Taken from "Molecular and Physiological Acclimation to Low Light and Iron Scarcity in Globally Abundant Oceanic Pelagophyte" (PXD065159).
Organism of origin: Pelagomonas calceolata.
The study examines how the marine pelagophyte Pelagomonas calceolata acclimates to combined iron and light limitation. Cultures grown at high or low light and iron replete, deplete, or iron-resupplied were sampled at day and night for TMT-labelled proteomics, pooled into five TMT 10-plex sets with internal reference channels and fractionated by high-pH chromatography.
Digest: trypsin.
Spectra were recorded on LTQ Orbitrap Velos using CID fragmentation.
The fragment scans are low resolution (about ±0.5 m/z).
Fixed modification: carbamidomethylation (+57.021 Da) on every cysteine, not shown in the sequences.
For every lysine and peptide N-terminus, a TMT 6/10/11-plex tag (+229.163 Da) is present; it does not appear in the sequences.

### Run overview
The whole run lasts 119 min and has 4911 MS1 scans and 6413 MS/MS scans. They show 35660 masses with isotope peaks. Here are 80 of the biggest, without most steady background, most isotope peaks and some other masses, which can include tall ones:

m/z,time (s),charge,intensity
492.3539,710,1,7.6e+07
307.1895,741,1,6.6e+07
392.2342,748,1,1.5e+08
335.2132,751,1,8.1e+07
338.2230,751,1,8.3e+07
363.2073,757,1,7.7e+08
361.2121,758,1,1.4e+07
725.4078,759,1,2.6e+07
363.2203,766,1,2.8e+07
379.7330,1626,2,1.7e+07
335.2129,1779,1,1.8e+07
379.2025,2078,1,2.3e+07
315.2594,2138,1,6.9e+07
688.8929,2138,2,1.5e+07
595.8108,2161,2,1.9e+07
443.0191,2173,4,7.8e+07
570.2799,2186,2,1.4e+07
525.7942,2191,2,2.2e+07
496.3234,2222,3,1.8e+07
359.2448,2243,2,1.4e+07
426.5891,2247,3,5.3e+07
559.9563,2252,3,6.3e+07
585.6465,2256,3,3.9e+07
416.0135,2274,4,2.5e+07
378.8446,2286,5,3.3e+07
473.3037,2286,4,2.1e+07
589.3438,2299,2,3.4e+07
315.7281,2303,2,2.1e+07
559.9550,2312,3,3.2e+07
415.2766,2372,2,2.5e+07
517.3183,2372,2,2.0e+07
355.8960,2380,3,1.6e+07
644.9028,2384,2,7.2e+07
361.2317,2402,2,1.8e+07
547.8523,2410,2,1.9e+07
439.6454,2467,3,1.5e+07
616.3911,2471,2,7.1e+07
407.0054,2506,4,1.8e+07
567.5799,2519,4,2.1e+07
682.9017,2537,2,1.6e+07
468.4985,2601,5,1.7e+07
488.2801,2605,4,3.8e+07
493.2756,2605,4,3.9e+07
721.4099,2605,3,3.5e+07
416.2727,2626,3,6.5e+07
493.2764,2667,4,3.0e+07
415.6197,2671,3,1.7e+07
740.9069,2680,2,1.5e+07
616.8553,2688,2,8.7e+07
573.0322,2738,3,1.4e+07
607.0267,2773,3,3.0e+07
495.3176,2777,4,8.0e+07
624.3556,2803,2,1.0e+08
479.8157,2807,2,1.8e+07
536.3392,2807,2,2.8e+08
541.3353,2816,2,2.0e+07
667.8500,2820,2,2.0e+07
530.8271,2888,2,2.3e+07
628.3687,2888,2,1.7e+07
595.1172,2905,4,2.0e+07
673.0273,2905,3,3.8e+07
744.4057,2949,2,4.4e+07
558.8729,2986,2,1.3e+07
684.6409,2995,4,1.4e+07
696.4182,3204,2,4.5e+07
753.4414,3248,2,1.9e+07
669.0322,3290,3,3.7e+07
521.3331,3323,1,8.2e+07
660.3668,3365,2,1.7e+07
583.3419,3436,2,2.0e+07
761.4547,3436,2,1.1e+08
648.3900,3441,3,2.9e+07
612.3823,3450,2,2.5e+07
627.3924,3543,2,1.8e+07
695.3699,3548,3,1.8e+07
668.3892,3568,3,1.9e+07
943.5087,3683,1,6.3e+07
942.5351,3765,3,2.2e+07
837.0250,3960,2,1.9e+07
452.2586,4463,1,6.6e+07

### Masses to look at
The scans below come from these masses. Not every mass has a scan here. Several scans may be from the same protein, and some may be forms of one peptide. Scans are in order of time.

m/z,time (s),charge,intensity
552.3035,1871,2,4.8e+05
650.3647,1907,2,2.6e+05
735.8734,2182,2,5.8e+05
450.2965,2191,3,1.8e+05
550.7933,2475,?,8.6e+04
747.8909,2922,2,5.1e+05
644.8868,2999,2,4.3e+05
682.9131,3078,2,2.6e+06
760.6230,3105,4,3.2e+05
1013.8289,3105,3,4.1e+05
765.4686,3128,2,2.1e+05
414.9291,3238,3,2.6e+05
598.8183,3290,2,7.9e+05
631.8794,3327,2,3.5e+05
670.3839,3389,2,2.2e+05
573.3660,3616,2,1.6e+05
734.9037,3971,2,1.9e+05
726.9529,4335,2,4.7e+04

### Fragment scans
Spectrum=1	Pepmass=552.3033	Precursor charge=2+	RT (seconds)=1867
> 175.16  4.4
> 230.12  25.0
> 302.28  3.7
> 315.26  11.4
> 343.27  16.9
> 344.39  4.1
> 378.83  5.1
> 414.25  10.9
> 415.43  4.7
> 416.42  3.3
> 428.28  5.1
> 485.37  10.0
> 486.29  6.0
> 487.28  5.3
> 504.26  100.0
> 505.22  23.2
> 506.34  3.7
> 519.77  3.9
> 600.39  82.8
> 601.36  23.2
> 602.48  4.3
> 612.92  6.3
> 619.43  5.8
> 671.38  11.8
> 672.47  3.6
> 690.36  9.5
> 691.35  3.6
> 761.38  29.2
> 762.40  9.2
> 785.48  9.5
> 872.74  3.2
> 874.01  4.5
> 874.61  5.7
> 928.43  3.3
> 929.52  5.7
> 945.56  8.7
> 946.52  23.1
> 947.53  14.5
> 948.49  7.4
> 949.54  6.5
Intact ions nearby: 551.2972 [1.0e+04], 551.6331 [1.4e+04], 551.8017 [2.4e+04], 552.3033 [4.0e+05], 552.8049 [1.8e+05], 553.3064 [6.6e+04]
Suggested sequence: IAADANSGR (0.99)
Source protein: Enoyl-CoA hydratase (PECAL_1P04990, A0A8J2WPT4)
Fragment ions: 175.16 y1, 315.26 a1, 343.27 b1, 414.25 b2, 485.37 b3, 504.26 y5, 505.22 y5 M+1, 600.39 b4, 601.36 b4 M+1, 619.43 y6, 671.38 b5, 690.36 y7, 691.35 y7 M+1, 761.38 y8, 762.40 y8 M+1, 785.48 b6, 929.52 b8

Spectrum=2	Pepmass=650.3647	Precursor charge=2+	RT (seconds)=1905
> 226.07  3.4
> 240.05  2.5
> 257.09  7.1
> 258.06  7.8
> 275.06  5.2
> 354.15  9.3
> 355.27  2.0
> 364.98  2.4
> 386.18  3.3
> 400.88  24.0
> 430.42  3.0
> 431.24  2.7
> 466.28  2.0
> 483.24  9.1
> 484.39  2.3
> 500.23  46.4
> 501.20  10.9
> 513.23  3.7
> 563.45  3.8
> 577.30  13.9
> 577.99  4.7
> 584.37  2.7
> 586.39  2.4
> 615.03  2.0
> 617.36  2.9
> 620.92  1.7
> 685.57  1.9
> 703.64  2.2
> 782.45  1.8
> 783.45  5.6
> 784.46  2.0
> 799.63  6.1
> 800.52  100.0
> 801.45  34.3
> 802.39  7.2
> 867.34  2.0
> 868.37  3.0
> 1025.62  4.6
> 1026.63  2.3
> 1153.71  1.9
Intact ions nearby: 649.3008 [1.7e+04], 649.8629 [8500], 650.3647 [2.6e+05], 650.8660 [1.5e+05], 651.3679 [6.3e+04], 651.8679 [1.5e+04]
Suggested sequence: RVVTDPQQQ (0.95)
Source protein: DNA-directed RNA polymerases I, II, and III subunit RPABC5 (PECAL_2P09850, A0A8J2SAT8)
Fragment ions: 257.09 y2-H2O, 258.06 y2-NH3, 275.06 y2, 400.88 b5^2, 483.24 y4-NH3, 484.39 y4-NH3 M+1, 500.23 y4, 501.20 y4 M+1, 513.23 b7^2, 577.30 b8^2, 584.37 b3, 782.45 b5-H2O, 783.45 b5-NH3, 784.46 b5-NH3 M+1, 800.52 b5, 801.45 b5 M+1, 1025.62 b7, 1026.63 b7 M+1, 1153.71 b8

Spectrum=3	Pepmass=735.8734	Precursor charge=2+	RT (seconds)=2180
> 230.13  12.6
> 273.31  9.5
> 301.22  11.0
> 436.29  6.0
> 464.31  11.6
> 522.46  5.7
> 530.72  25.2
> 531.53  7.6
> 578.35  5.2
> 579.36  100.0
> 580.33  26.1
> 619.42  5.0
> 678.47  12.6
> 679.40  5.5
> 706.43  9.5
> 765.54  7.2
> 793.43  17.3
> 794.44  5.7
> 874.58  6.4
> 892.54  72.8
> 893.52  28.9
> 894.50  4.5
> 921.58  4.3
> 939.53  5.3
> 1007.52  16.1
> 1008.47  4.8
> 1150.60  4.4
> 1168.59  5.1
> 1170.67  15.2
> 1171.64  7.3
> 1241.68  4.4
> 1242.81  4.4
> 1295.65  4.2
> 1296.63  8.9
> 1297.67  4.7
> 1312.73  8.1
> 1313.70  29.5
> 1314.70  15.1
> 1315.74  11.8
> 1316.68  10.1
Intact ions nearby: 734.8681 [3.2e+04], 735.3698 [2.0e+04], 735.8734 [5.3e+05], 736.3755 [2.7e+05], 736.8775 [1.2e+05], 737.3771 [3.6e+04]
Suggested sequence: AYDVSSSASAGAR (0.99)
Source protein: Methyltransferase type 11 domain-containing protein (PCAL00307_LOCUS15788, A0A7S4A104)
Fragment ions: 273.31 a1, 301.22 b1, 436.29 a2, 464.31 b2, 579.36 b3, 580.33 b3 M+1, 619.42 y7, 678.47 b4, 679.40 b4 M+1, 706.43 y8, 765.54 b5, 793.43 y9, 794.44 y9 M+1, 874.58 y10-H2O, 892.54 y10, 893.52 y10 M+1, 921.58 b7-H2O, 939.53 b7, 1007.52 y11, 1008.47 y11 M+1, 1150.60 b10-H2O, 1168.59 b10, 1170.67 y12, 1171.64 y12 M+1, 1296.63 b12, 1297.67 b12 M+1

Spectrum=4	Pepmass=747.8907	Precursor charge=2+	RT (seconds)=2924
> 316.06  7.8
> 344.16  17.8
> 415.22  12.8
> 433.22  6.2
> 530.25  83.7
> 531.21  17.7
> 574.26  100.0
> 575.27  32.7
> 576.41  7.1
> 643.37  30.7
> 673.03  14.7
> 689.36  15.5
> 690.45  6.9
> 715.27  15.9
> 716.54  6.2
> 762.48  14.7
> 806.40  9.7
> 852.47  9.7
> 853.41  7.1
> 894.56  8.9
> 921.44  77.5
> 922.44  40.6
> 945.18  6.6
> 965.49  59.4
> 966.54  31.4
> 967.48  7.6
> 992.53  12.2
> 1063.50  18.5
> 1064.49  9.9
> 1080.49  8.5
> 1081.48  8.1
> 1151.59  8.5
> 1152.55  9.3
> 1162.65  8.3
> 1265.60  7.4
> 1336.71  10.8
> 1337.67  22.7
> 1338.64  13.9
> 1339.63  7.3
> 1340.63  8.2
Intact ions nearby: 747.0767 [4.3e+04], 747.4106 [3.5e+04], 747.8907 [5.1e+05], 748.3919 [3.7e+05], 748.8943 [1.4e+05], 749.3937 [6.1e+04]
Suggested sequence: NADLYDAAVSAR (0.99)
Source protein: GAF domain-containing protein (PCAL00307_LOCUS21952, A0A7S4EE48)
Fragment ions: 344.16 b1, 415.22 b2, 530.25 b3, 531.21 b3 M+1, 574.26 y6, 575.27 y6 M+1, 643.37 b4, 689.36 y7, 690.45 y7 M+1, 806.40 b5, 852.47 y8, 921.44 b6, 922.44 b6 M+1, 965.49 y9, 966.54 y9 M+1, 992.53 b7, 1063.50 b8, 1064.49 b8 M+1, 1080.49 y10, 1151.59 y11, 1162.65 b9

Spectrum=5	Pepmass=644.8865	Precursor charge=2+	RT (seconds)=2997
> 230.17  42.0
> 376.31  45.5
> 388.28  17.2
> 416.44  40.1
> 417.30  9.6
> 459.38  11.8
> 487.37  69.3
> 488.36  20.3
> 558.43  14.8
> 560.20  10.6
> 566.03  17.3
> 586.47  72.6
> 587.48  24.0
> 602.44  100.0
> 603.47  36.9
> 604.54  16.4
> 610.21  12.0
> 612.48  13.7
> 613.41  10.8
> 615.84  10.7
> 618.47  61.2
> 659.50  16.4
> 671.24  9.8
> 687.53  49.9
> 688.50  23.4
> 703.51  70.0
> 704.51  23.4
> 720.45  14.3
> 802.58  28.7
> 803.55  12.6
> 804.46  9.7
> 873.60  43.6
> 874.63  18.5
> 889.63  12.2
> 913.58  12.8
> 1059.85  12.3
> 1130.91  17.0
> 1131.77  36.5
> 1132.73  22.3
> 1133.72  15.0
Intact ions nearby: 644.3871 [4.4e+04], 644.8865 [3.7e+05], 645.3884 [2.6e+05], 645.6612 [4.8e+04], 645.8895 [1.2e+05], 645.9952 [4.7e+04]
Suggested sequence: WAVTPEK (0.98)
Source protein: Uncharacterized protein (PECAL_4P27390, A0A8J2SUZ3)
Fragment ions: 376.31 y1, 388.28 a1, 416.44 b1, 417.30 b1 M+1, 459.38 a2, 487.37 b2, 558.43 a3, 586.47 b3, 587.48 b3 M+1, 602.44 y3, 603.47 y3 M+1, 659.50 a4, 687.53 b4, 688.50 b4 M+1, 703.51 y4, 704.51 y4 M+1, 802.58 y5, 803.55 y5 M+1, 873.60 y6, 874.63 y6 M+1, 913.58 b6

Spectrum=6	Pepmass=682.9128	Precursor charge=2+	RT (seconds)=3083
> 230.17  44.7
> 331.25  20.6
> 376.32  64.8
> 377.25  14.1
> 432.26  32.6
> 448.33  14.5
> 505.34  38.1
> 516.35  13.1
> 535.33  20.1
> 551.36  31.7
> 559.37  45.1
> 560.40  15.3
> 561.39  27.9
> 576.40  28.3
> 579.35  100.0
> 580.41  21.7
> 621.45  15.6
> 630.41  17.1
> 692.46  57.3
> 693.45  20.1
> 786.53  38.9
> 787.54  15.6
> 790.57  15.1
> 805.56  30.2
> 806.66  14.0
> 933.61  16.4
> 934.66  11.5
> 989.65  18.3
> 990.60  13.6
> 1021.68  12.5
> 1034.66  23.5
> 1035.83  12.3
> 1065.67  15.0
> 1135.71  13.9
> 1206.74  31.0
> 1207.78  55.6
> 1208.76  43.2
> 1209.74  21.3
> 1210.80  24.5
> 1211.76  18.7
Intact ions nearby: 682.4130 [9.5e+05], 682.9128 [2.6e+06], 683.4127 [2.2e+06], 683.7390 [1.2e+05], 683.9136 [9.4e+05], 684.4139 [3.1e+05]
Suggested sequence: TTFLPAEK (0.99)
Source protein: Aminotransferase class I/classII large domain-containing protein (PCAL00307_LOCUS19401, A0A7S4ECR5)
Fragment ions: 331.25 b1, 376.32 y1, 377.25 y1 M+1, 432.26 b2, 505.34 y2, 551.36 a3, 559.37 y3-NH3, 560.40 y3-NH3 M+1, 561.39 b3-H2O, 576.40 y3, 579.35 b3, 580.41 b3 M+1, 692.46 b4, 693.45 b4 M+1, 786.53 y5, 787.54 y5 M+1, 933.61 y6, 934.66 y6 M+1, 989.65 b7, 990.60 b7 M+1, 1034.66 y7, 1035.83 y7 M+1

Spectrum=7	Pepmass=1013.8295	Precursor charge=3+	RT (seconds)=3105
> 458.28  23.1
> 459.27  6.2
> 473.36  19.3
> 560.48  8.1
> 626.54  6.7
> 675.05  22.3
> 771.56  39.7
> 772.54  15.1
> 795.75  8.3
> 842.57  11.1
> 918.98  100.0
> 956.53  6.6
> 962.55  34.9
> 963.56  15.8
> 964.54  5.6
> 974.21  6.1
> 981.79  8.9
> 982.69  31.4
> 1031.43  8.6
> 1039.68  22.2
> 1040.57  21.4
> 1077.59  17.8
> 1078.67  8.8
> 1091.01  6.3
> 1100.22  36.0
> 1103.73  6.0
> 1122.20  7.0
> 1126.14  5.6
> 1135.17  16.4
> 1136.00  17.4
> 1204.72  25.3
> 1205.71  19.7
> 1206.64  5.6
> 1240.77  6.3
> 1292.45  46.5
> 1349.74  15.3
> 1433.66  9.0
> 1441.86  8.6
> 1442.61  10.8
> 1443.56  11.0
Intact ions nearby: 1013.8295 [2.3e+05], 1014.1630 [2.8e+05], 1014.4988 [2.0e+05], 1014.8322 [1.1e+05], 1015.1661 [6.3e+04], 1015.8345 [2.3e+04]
Suggested sequence: IDGSTSGDDRDLQMDTFNAPNSPK (0.99)
Source protein: Uncharacterized protein (PECAL_6P03260, A0A8J2SZN3)
Fragment ions: 458.28 b2, 459.27 b2 M+1, 473.36 y2, 560.48 y3, 675.05 b11^2, 771.56 y5, 772.54 y5 M+1, 795.75 b13^2, 842.57 y6, 956.53 y7, 962.55 b8, 963.56 b8 M+1, 1039.68 y16^2, 1077.59 b9, 1078.67 b9 M+1, 1103.73 y8, 1135.17 b19^2, 1204.72 y9, 1240.77 b21^2, 1433.66 y11-NH3

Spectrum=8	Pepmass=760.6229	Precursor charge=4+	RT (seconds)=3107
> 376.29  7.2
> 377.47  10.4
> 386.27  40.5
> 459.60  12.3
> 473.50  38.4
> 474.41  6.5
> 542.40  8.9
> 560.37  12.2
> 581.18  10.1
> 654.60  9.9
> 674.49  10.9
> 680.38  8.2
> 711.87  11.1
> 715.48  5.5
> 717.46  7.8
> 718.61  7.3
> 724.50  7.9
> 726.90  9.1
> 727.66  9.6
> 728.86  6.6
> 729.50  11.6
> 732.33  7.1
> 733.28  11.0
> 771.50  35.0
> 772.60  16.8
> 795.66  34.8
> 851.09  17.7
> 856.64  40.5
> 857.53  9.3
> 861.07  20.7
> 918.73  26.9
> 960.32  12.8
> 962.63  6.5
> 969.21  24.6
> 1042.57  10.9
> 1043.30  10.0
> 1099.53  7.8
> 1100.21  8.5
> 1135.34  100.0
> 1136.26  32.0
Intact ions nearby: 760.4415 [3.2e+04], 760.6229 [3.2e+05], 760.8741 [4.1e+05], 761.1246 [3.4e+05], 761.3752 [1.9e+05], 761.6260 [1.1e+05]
The same neutral mass as scan 7, in a different charge state and at about the same time. Recurring here: that scan's b8, b13^2, b19^2, y2, y3 and y5.
Suggested sequence: IDGSTSGDDRDLQMDTFNAPNSPK (0.99)
Source protein: Uncharacterized protein (PECAL_6P03260, A0A8J2SZN3)
Fragment ions: 376.29 y1, 386.27 y5^2, 473.50 y2, 474.41 y2 M+1, 542.40 y3-H2O, 560.37 y3, 674.49 y4, 771.50 y5, 772.60 y5 M+1, 795.66 b13^2, 861.07 b14^2, 918.73 b15^2, 962.63 b8, 969.21 b16^2, 1042.57 b17^2, 1099.53 b18^2, 1135.34 b19^2

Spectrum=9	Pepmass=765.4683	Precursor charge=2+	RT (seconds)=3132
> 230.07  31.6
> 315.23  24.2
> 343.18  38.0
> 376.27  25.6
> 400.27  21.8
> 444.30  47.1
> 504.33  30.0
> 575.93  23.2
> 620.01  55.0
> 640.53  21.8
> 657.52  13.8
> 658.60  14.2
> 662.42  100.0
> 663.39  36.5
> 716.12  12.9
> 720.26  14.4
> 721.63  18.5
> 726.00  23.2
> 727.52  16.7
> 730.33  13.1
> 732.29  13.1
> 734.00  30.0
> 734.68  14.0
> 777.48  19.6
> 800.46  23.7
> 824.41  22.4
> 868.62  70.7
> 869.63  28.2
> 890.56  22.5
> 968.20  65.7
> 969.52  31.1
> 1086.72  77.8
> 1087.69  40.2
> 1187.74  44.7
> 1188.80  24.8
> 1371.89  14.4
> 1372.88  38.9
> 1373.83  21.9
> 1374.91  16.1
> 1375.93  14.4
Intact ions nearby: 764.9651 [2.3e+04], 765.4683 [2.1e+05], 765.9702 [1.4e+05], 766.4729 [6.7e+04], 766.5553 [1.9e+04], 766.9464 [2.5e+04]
Suggested sequence: ITPVLDSAGAK (0.99)
Source protein: Uncharacterized protein (PECAL_1P21990, A0A8J2SE06)
Fragment ions: 315.23 a1, 343.18 b1, 376.27 y1, 444.30 b2, 504.33 y3, 640.53 b4, 662.42 y5, 663.39 y5 M+1, 777.48 y6, 868.62 b6, 869.63 b6 M+1, 890.56 y7, 1086.72 y9, 1087.69 y9 M+1, 1187.74 y10, 1188.80 y10 M+1

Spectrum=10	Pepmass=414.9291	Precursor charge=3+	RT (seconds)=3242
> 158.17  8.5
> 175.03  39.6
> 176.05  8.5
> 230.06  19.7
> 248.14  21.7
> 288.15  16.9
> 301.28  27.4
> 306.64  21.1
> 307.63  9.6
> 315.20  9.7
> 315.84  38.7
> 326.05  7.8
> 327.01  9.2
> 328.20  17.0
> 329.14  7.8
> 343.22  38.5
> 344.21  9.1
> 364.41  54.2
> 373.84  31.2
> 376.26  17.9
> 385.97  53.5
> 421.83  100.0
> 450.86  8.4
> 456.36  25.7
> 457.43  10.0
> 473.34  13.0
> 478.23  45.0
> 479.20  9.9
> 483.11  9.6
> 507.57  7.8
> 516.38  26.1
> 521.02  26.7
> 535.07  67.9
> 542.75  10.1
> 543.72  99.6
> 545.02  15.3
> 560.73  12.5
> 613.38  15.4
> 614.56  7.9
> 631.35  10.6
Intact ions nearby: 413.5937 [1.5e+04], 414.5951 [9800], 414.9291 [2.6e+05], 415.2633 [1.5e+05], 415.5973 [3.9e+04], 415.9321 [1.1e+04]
Suggested sequence: LLRDDLLR (0.99)
Source protein: Aminoglycoside phosphotransferase domain-containing protein (PECAL_1P31300, A0A8J2SAQ7)
Fragment ions: 175.03 y1, 288.15 y2, 315.20 a1, 343.22 b1, 364.41 b4^2, 421.83 b5^2, 450.86 y7^2, 456.36 b2, 457.43 b2 M+1, 478.23 b6^2, 516.38 y4, 535.07 b7^2, 631.35 y5

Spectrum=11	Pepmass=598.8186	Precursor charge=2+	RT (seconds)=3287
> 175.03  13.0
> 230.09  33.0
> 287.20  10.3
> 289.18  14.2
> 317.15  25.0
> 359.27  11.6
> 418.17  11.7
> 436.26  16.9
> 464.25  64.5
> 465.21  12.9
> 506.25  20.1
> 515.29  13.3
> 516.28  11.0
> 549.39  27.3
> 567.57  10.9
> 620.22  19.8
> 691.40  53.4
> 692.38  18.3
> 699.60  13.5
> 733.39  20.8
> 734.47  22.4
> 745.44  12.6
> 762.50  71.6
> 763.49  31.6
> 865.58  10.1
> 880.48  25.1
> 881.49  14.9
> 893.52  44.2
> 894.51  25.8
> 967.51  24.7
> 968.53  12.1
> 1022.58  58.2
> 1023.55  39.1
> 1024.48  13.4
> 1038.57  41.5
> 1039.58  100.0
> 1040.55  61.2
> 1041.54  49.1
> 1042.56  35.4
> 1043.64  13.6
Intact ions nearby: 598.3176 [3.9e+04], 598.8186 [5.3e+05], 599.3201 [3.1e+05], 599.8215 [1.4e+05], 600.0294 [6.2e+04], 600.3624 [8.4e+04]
Suggested sequence: SFLNAMER (0.99)
Source protein: Uncharacterized protein (PECAL_6P03260, A0A8J2SZN3)
Fragment ions: 175.03 y1, 287.20 y2-NH3, 289.18 a1, 317.15 b1, 418.17 y3-NH3, 436.26 a2, 464.25 b2, 465.21 b2 M+1, 506.25 y4, 549.39 a3, 620.22 y5, 691.40 b4, 692.38 b4 M+1, 733.39 y6, 734.47 a5, 745.44 b5-NH3, 762.50 b5, 763.49 b5 M+1, 880.48 y7, 881.49 y7 M+1, 893.52 b6, 894.51 b6 M+1, 1022.58 b7, 1023.55 b7 M+1

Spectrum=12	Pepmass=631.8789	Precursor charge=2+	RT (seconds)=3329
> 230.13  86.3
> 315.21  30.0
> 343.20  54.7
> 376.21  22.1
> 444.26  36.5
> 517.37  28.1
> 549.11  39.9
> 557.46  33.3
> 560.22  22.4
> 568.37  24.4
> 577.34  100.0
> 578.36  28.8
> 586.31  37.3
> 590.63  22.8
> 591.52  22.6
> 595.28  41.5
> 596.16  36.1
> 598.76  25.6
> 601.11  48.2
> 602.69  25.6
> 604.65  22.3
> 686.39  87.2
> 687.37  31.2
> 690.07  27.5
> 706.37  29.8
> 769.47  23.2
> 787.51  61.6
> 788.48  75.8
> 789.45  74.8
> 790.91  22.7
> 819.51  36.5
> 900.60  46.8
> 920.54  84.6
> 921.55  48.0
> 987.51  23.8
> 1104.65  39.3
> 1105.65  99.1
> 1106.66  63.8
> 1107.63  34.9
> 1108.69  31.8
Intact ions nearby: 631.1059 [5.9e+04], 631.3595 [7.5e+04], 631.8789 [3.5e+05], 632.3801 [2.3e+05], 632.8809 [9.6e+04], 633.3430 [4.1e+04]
Suggested sequence: LTLETLSTR (0.99)
Source protein: C3H1-type domain-containing protein (PECAL_6P03160, A0A8J2X6U4)
Fragment ions: 315.21 a1, 343.20 b1, 444.26 b2, 557.46 b3, 577.34 y5, 578.36 y5 M+1, 686.39 b4, 687.37 b4 M+1, 706.37 y6, 769.47 b5-H2O, 787.51 b5, 819.51 y7, 900.60 b6, 920.54 y8, 921.55 y8 M+1, 987.51 b7

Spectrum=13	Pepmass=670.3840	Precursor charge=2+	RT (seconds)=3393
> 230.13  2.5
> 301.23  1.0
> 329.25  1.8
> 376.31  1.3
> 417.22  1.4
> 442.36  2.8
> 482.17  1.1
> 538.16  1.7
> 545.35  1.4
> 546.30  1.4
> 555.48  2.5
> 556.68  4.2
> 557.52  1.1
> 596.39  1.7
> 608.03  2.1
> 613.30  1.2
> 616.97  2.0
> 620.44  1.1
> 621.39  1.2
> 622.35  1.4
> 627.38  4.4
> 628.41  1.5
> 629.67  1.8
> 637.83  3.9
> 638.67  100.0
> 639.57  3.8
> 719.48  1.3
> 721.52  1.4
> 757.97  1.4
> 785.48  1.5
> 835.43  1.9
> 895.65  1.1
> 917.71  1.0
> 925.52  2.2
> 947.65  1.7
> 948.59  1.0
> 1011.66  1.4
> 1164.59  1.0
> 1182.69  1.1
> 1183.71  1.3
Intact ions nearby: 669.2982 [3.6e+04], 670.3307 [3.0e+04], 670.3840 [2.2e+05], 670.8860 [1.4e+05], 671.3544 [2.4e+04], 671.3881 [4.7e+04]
Suggested sequence: VLIFSQM(+15.99)TR (0.85)
Source protein: Uncharacterized protein (PECAL_6P03260, A0A8J2SZN3)
Fragment ions: 442.36 b2, 555.48 b3, 638.67 y5, 639.57 y5 M+1

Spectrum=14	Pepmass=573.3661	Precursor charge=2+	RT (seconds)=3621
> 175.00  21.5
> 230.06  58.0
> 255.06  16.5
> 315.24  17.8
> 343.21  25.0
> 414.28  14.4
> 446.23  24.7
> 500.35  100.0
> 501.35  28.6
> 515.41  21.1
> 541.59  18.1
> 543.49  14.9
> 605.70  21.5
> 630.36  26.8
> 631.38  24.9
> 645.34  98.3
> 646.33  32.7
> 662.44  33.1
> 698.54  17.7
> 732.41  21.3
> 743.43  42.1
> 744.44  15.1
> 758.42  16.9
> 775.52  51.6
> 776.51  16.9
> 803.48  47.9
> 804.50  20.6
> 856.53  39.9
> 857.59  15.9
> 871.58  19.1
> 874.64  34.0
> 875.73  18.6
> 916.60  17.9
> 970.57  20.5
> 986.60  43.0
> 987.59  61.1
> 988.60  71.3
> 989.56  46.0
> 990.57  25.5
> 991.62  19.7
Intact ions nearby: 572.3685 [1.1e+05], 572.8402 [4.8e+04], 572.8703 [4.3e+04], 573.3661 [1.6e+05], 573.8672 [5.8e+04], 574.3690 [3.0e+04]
Suggested sequence: LATFIVPR (0.99)
Source protein: Uncharacterized protein (PCAL00307_LOCUS778, A0A7S3ZJQ8)
Fragment ions: 175.00 y1, 255.06 y2-NH3, 315.24 a1, 343.21 b1, 414.28 b2, 515.41 b3, 631.38 y5, 662.44 b4, 732.41 y6, 775.52 b5, 776.51 b5 M+1, 803.48 y7, 804.50 y7 M+1, 856.53 b6-H2O, 857.59 b6-H2O M+1, 874.64 b6, 875.73 b6 M+1

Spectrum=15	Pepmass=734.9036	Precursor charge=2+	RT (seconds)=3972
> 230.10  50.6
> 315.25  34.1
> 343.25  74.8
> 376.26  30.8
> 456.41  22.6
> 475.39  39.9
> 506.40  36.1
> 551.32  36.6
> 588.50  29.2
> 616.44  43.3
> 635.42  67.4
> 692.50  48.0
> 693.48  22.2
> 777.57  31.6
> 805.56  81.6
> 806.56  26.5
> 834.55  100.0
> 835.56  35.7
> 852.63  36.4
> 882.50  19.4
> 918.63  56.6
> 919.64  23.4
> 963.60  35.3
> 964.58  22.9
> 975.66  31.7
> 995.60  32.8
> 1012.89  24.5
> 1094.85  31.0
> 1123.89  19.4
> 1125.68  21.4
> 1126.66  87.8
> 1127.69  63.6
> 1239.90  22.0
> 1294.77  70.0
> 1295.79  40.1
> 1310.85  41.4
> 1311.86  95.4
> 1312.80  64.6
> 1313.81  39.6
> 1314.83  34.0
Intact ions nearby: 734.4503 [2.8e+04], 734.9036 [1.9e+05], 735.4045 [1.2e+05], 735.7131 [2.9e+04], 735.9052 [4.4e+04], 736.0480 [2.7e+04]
Suggested sequence: LYEGLIGFGDR (0.99)
Source protein: cysteine desulfurase (PECAL_2P17550, A0A8J2SKF9)
Fragment ions: 315.25 a1, 343.25 b1, 506.40 b2, 551.32 y5, 635.42 b3, 692.50 b4, 693.48 b4 M+1, 777.57 y7, 805.56 b5, 806.56 b5 M+1, 834.55 y8, 835.56 y8 M+1, 918.63 b6, 919.64 b6 M+1, 963.60 y9, 964.58 y9 M+1, 975.66 b7, 1126.66 y10, 1127.69 y10 M+1, 1294.77 b10, 1295.79 b10 M+1

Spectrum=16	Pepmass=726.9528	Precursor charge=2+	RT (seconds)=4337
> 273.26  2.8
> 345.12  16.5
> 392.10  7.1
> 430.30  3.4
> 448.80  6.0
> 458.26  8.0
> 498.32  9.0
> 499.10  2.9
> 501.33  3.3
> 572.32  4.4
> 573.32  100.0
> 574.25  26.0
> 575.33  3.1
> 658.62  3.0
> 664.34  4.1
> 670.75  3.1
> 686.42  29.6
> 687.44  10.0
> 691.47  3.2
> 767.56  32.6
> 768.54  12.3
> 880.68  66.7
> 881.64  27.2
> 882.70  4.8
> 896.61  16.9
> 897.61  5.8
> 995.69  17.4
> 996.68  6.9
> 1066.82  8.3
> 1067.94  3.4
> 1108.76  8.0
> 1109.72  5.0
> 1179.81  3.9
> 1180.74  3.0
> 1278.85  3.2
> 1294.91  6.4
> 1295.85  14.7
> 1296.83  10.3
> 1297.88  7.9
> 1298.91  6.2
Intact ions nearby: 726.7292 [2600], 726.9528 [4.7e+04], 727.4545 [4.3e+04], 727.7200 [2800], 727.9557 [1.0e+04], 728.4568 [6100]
Suggested sequence: DLDIPLVALVR (0.99)
Source protein: Enoyl-CoA hydratase (PECAL_1P04990, A0A8J2WPT4)
Fragment ions: 345.12 b1, 430.30 a2, 498.32 y9^2, 573.32 b3, 574.25 b3 M+1, 686.42 b4, 687.44 b4 M+1, 767.56 y7, 768.54 y7 M+1, 880.68 y8, 881.64 y8 M+1, 896.61 b6, 897.61 b6 M+1, 995.69 y9 or b7, 1066.82 b8, 1067.94 b8 M+1, 1108.76 y10, 1109.72 y10 M+1, 1179.81 b9, 1180.74 b9 M+1, 1278.85 b10

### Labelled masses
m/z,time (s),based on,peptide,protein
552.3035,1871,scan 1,IAADANSGR,Enoyl-CoA hydratase (A0A8J2WPT4)
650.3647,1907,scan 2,RVVTDPQQQ,"DNA-directed RNA polymerases I, II, and III subunit RPABC5 (A0A8J2SAT8)"
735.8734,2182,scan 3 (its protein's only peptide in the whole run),AYDVSSSASAGAR,Methyltransferase type 11 domain-containing protein (A0A7S4A104) (rests on one peptide)
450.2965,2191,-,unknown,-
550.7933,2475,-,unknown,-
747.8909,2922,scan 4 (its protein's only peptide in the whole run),NADLYDAAVSAR,GAF domain-containing protein (A0A7S4EE48) (rests on one peptide)
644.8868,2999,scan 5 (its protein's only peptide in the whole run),WAVTPEK,Uncharacterized protein (A0A8J2SUZ3) (rests on one peptide)
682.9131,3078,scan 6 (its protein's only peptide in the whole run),TTFLPAEK,Aminotransferase class I/classII large domain-containing protein (A0A7S4ECR5) (rests on one peptide)
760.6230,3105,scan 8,IDGSTSGDDRDLQMDTFNAPNSPK,Uncharacterized protein (A0A8J2SZN3)
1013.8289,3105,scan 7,IDGSTSGDDRDLQMDTFNAPNSPK,Uncharacterized protein (A0A8J2SZN3)
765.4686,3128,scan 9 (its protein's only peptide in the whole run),ITPVLDSAGAK,Uncharacterized protein (A0A8J2SE06) (rests on one peptide)
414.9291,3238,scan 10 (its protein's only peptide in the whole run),LLRDDLLR,Aminoglycoside phosphotransferase domain-containing protein (A0A8J2SAQ7) (rests on one peptide)
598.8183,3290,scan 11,SFLNAMER,Uncharacterized protein (A0A8J2SZN3)
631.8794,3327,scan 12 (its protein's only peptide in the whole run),LTLETLSTR,C3H1-type domain-containing protein (A0A8J2X6U4) (rests on one peptide)
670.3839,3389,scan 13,VLIFSQM(+15.99)TR,Uncharacterized protein (A0A8J2SZN3)
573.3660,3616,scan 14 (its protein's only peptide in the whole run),LATFIVPR,Uncharacterized protein (A0A7S3ZJQ8) (rests on one peptide)
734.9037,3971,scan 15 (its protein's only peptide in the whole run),LYEGLIGFGDR,cysteine desulfurase (A0A8J2SKF9) (rests on one peptide)
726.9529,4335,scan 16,DLDIPLVALVR,Enoyl-CoA hydratase (A0A8J2WPT4)

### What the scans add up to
- Scans 1 and 16: 2 peptides of Enoyl-CoA hydratase (PECAL_1P04990, A0A8J2WPT4). These scans cover residues 46-54 and 100-110 of its 262 residues.
- Scans 7, 8, 11 and 13: 3 peptides of Uncharacterized protein (PECAL_6P03260, A0A8J2SZN3). These scans cover residues 503-511, 530-553 and 885-892 of its 1100 residues.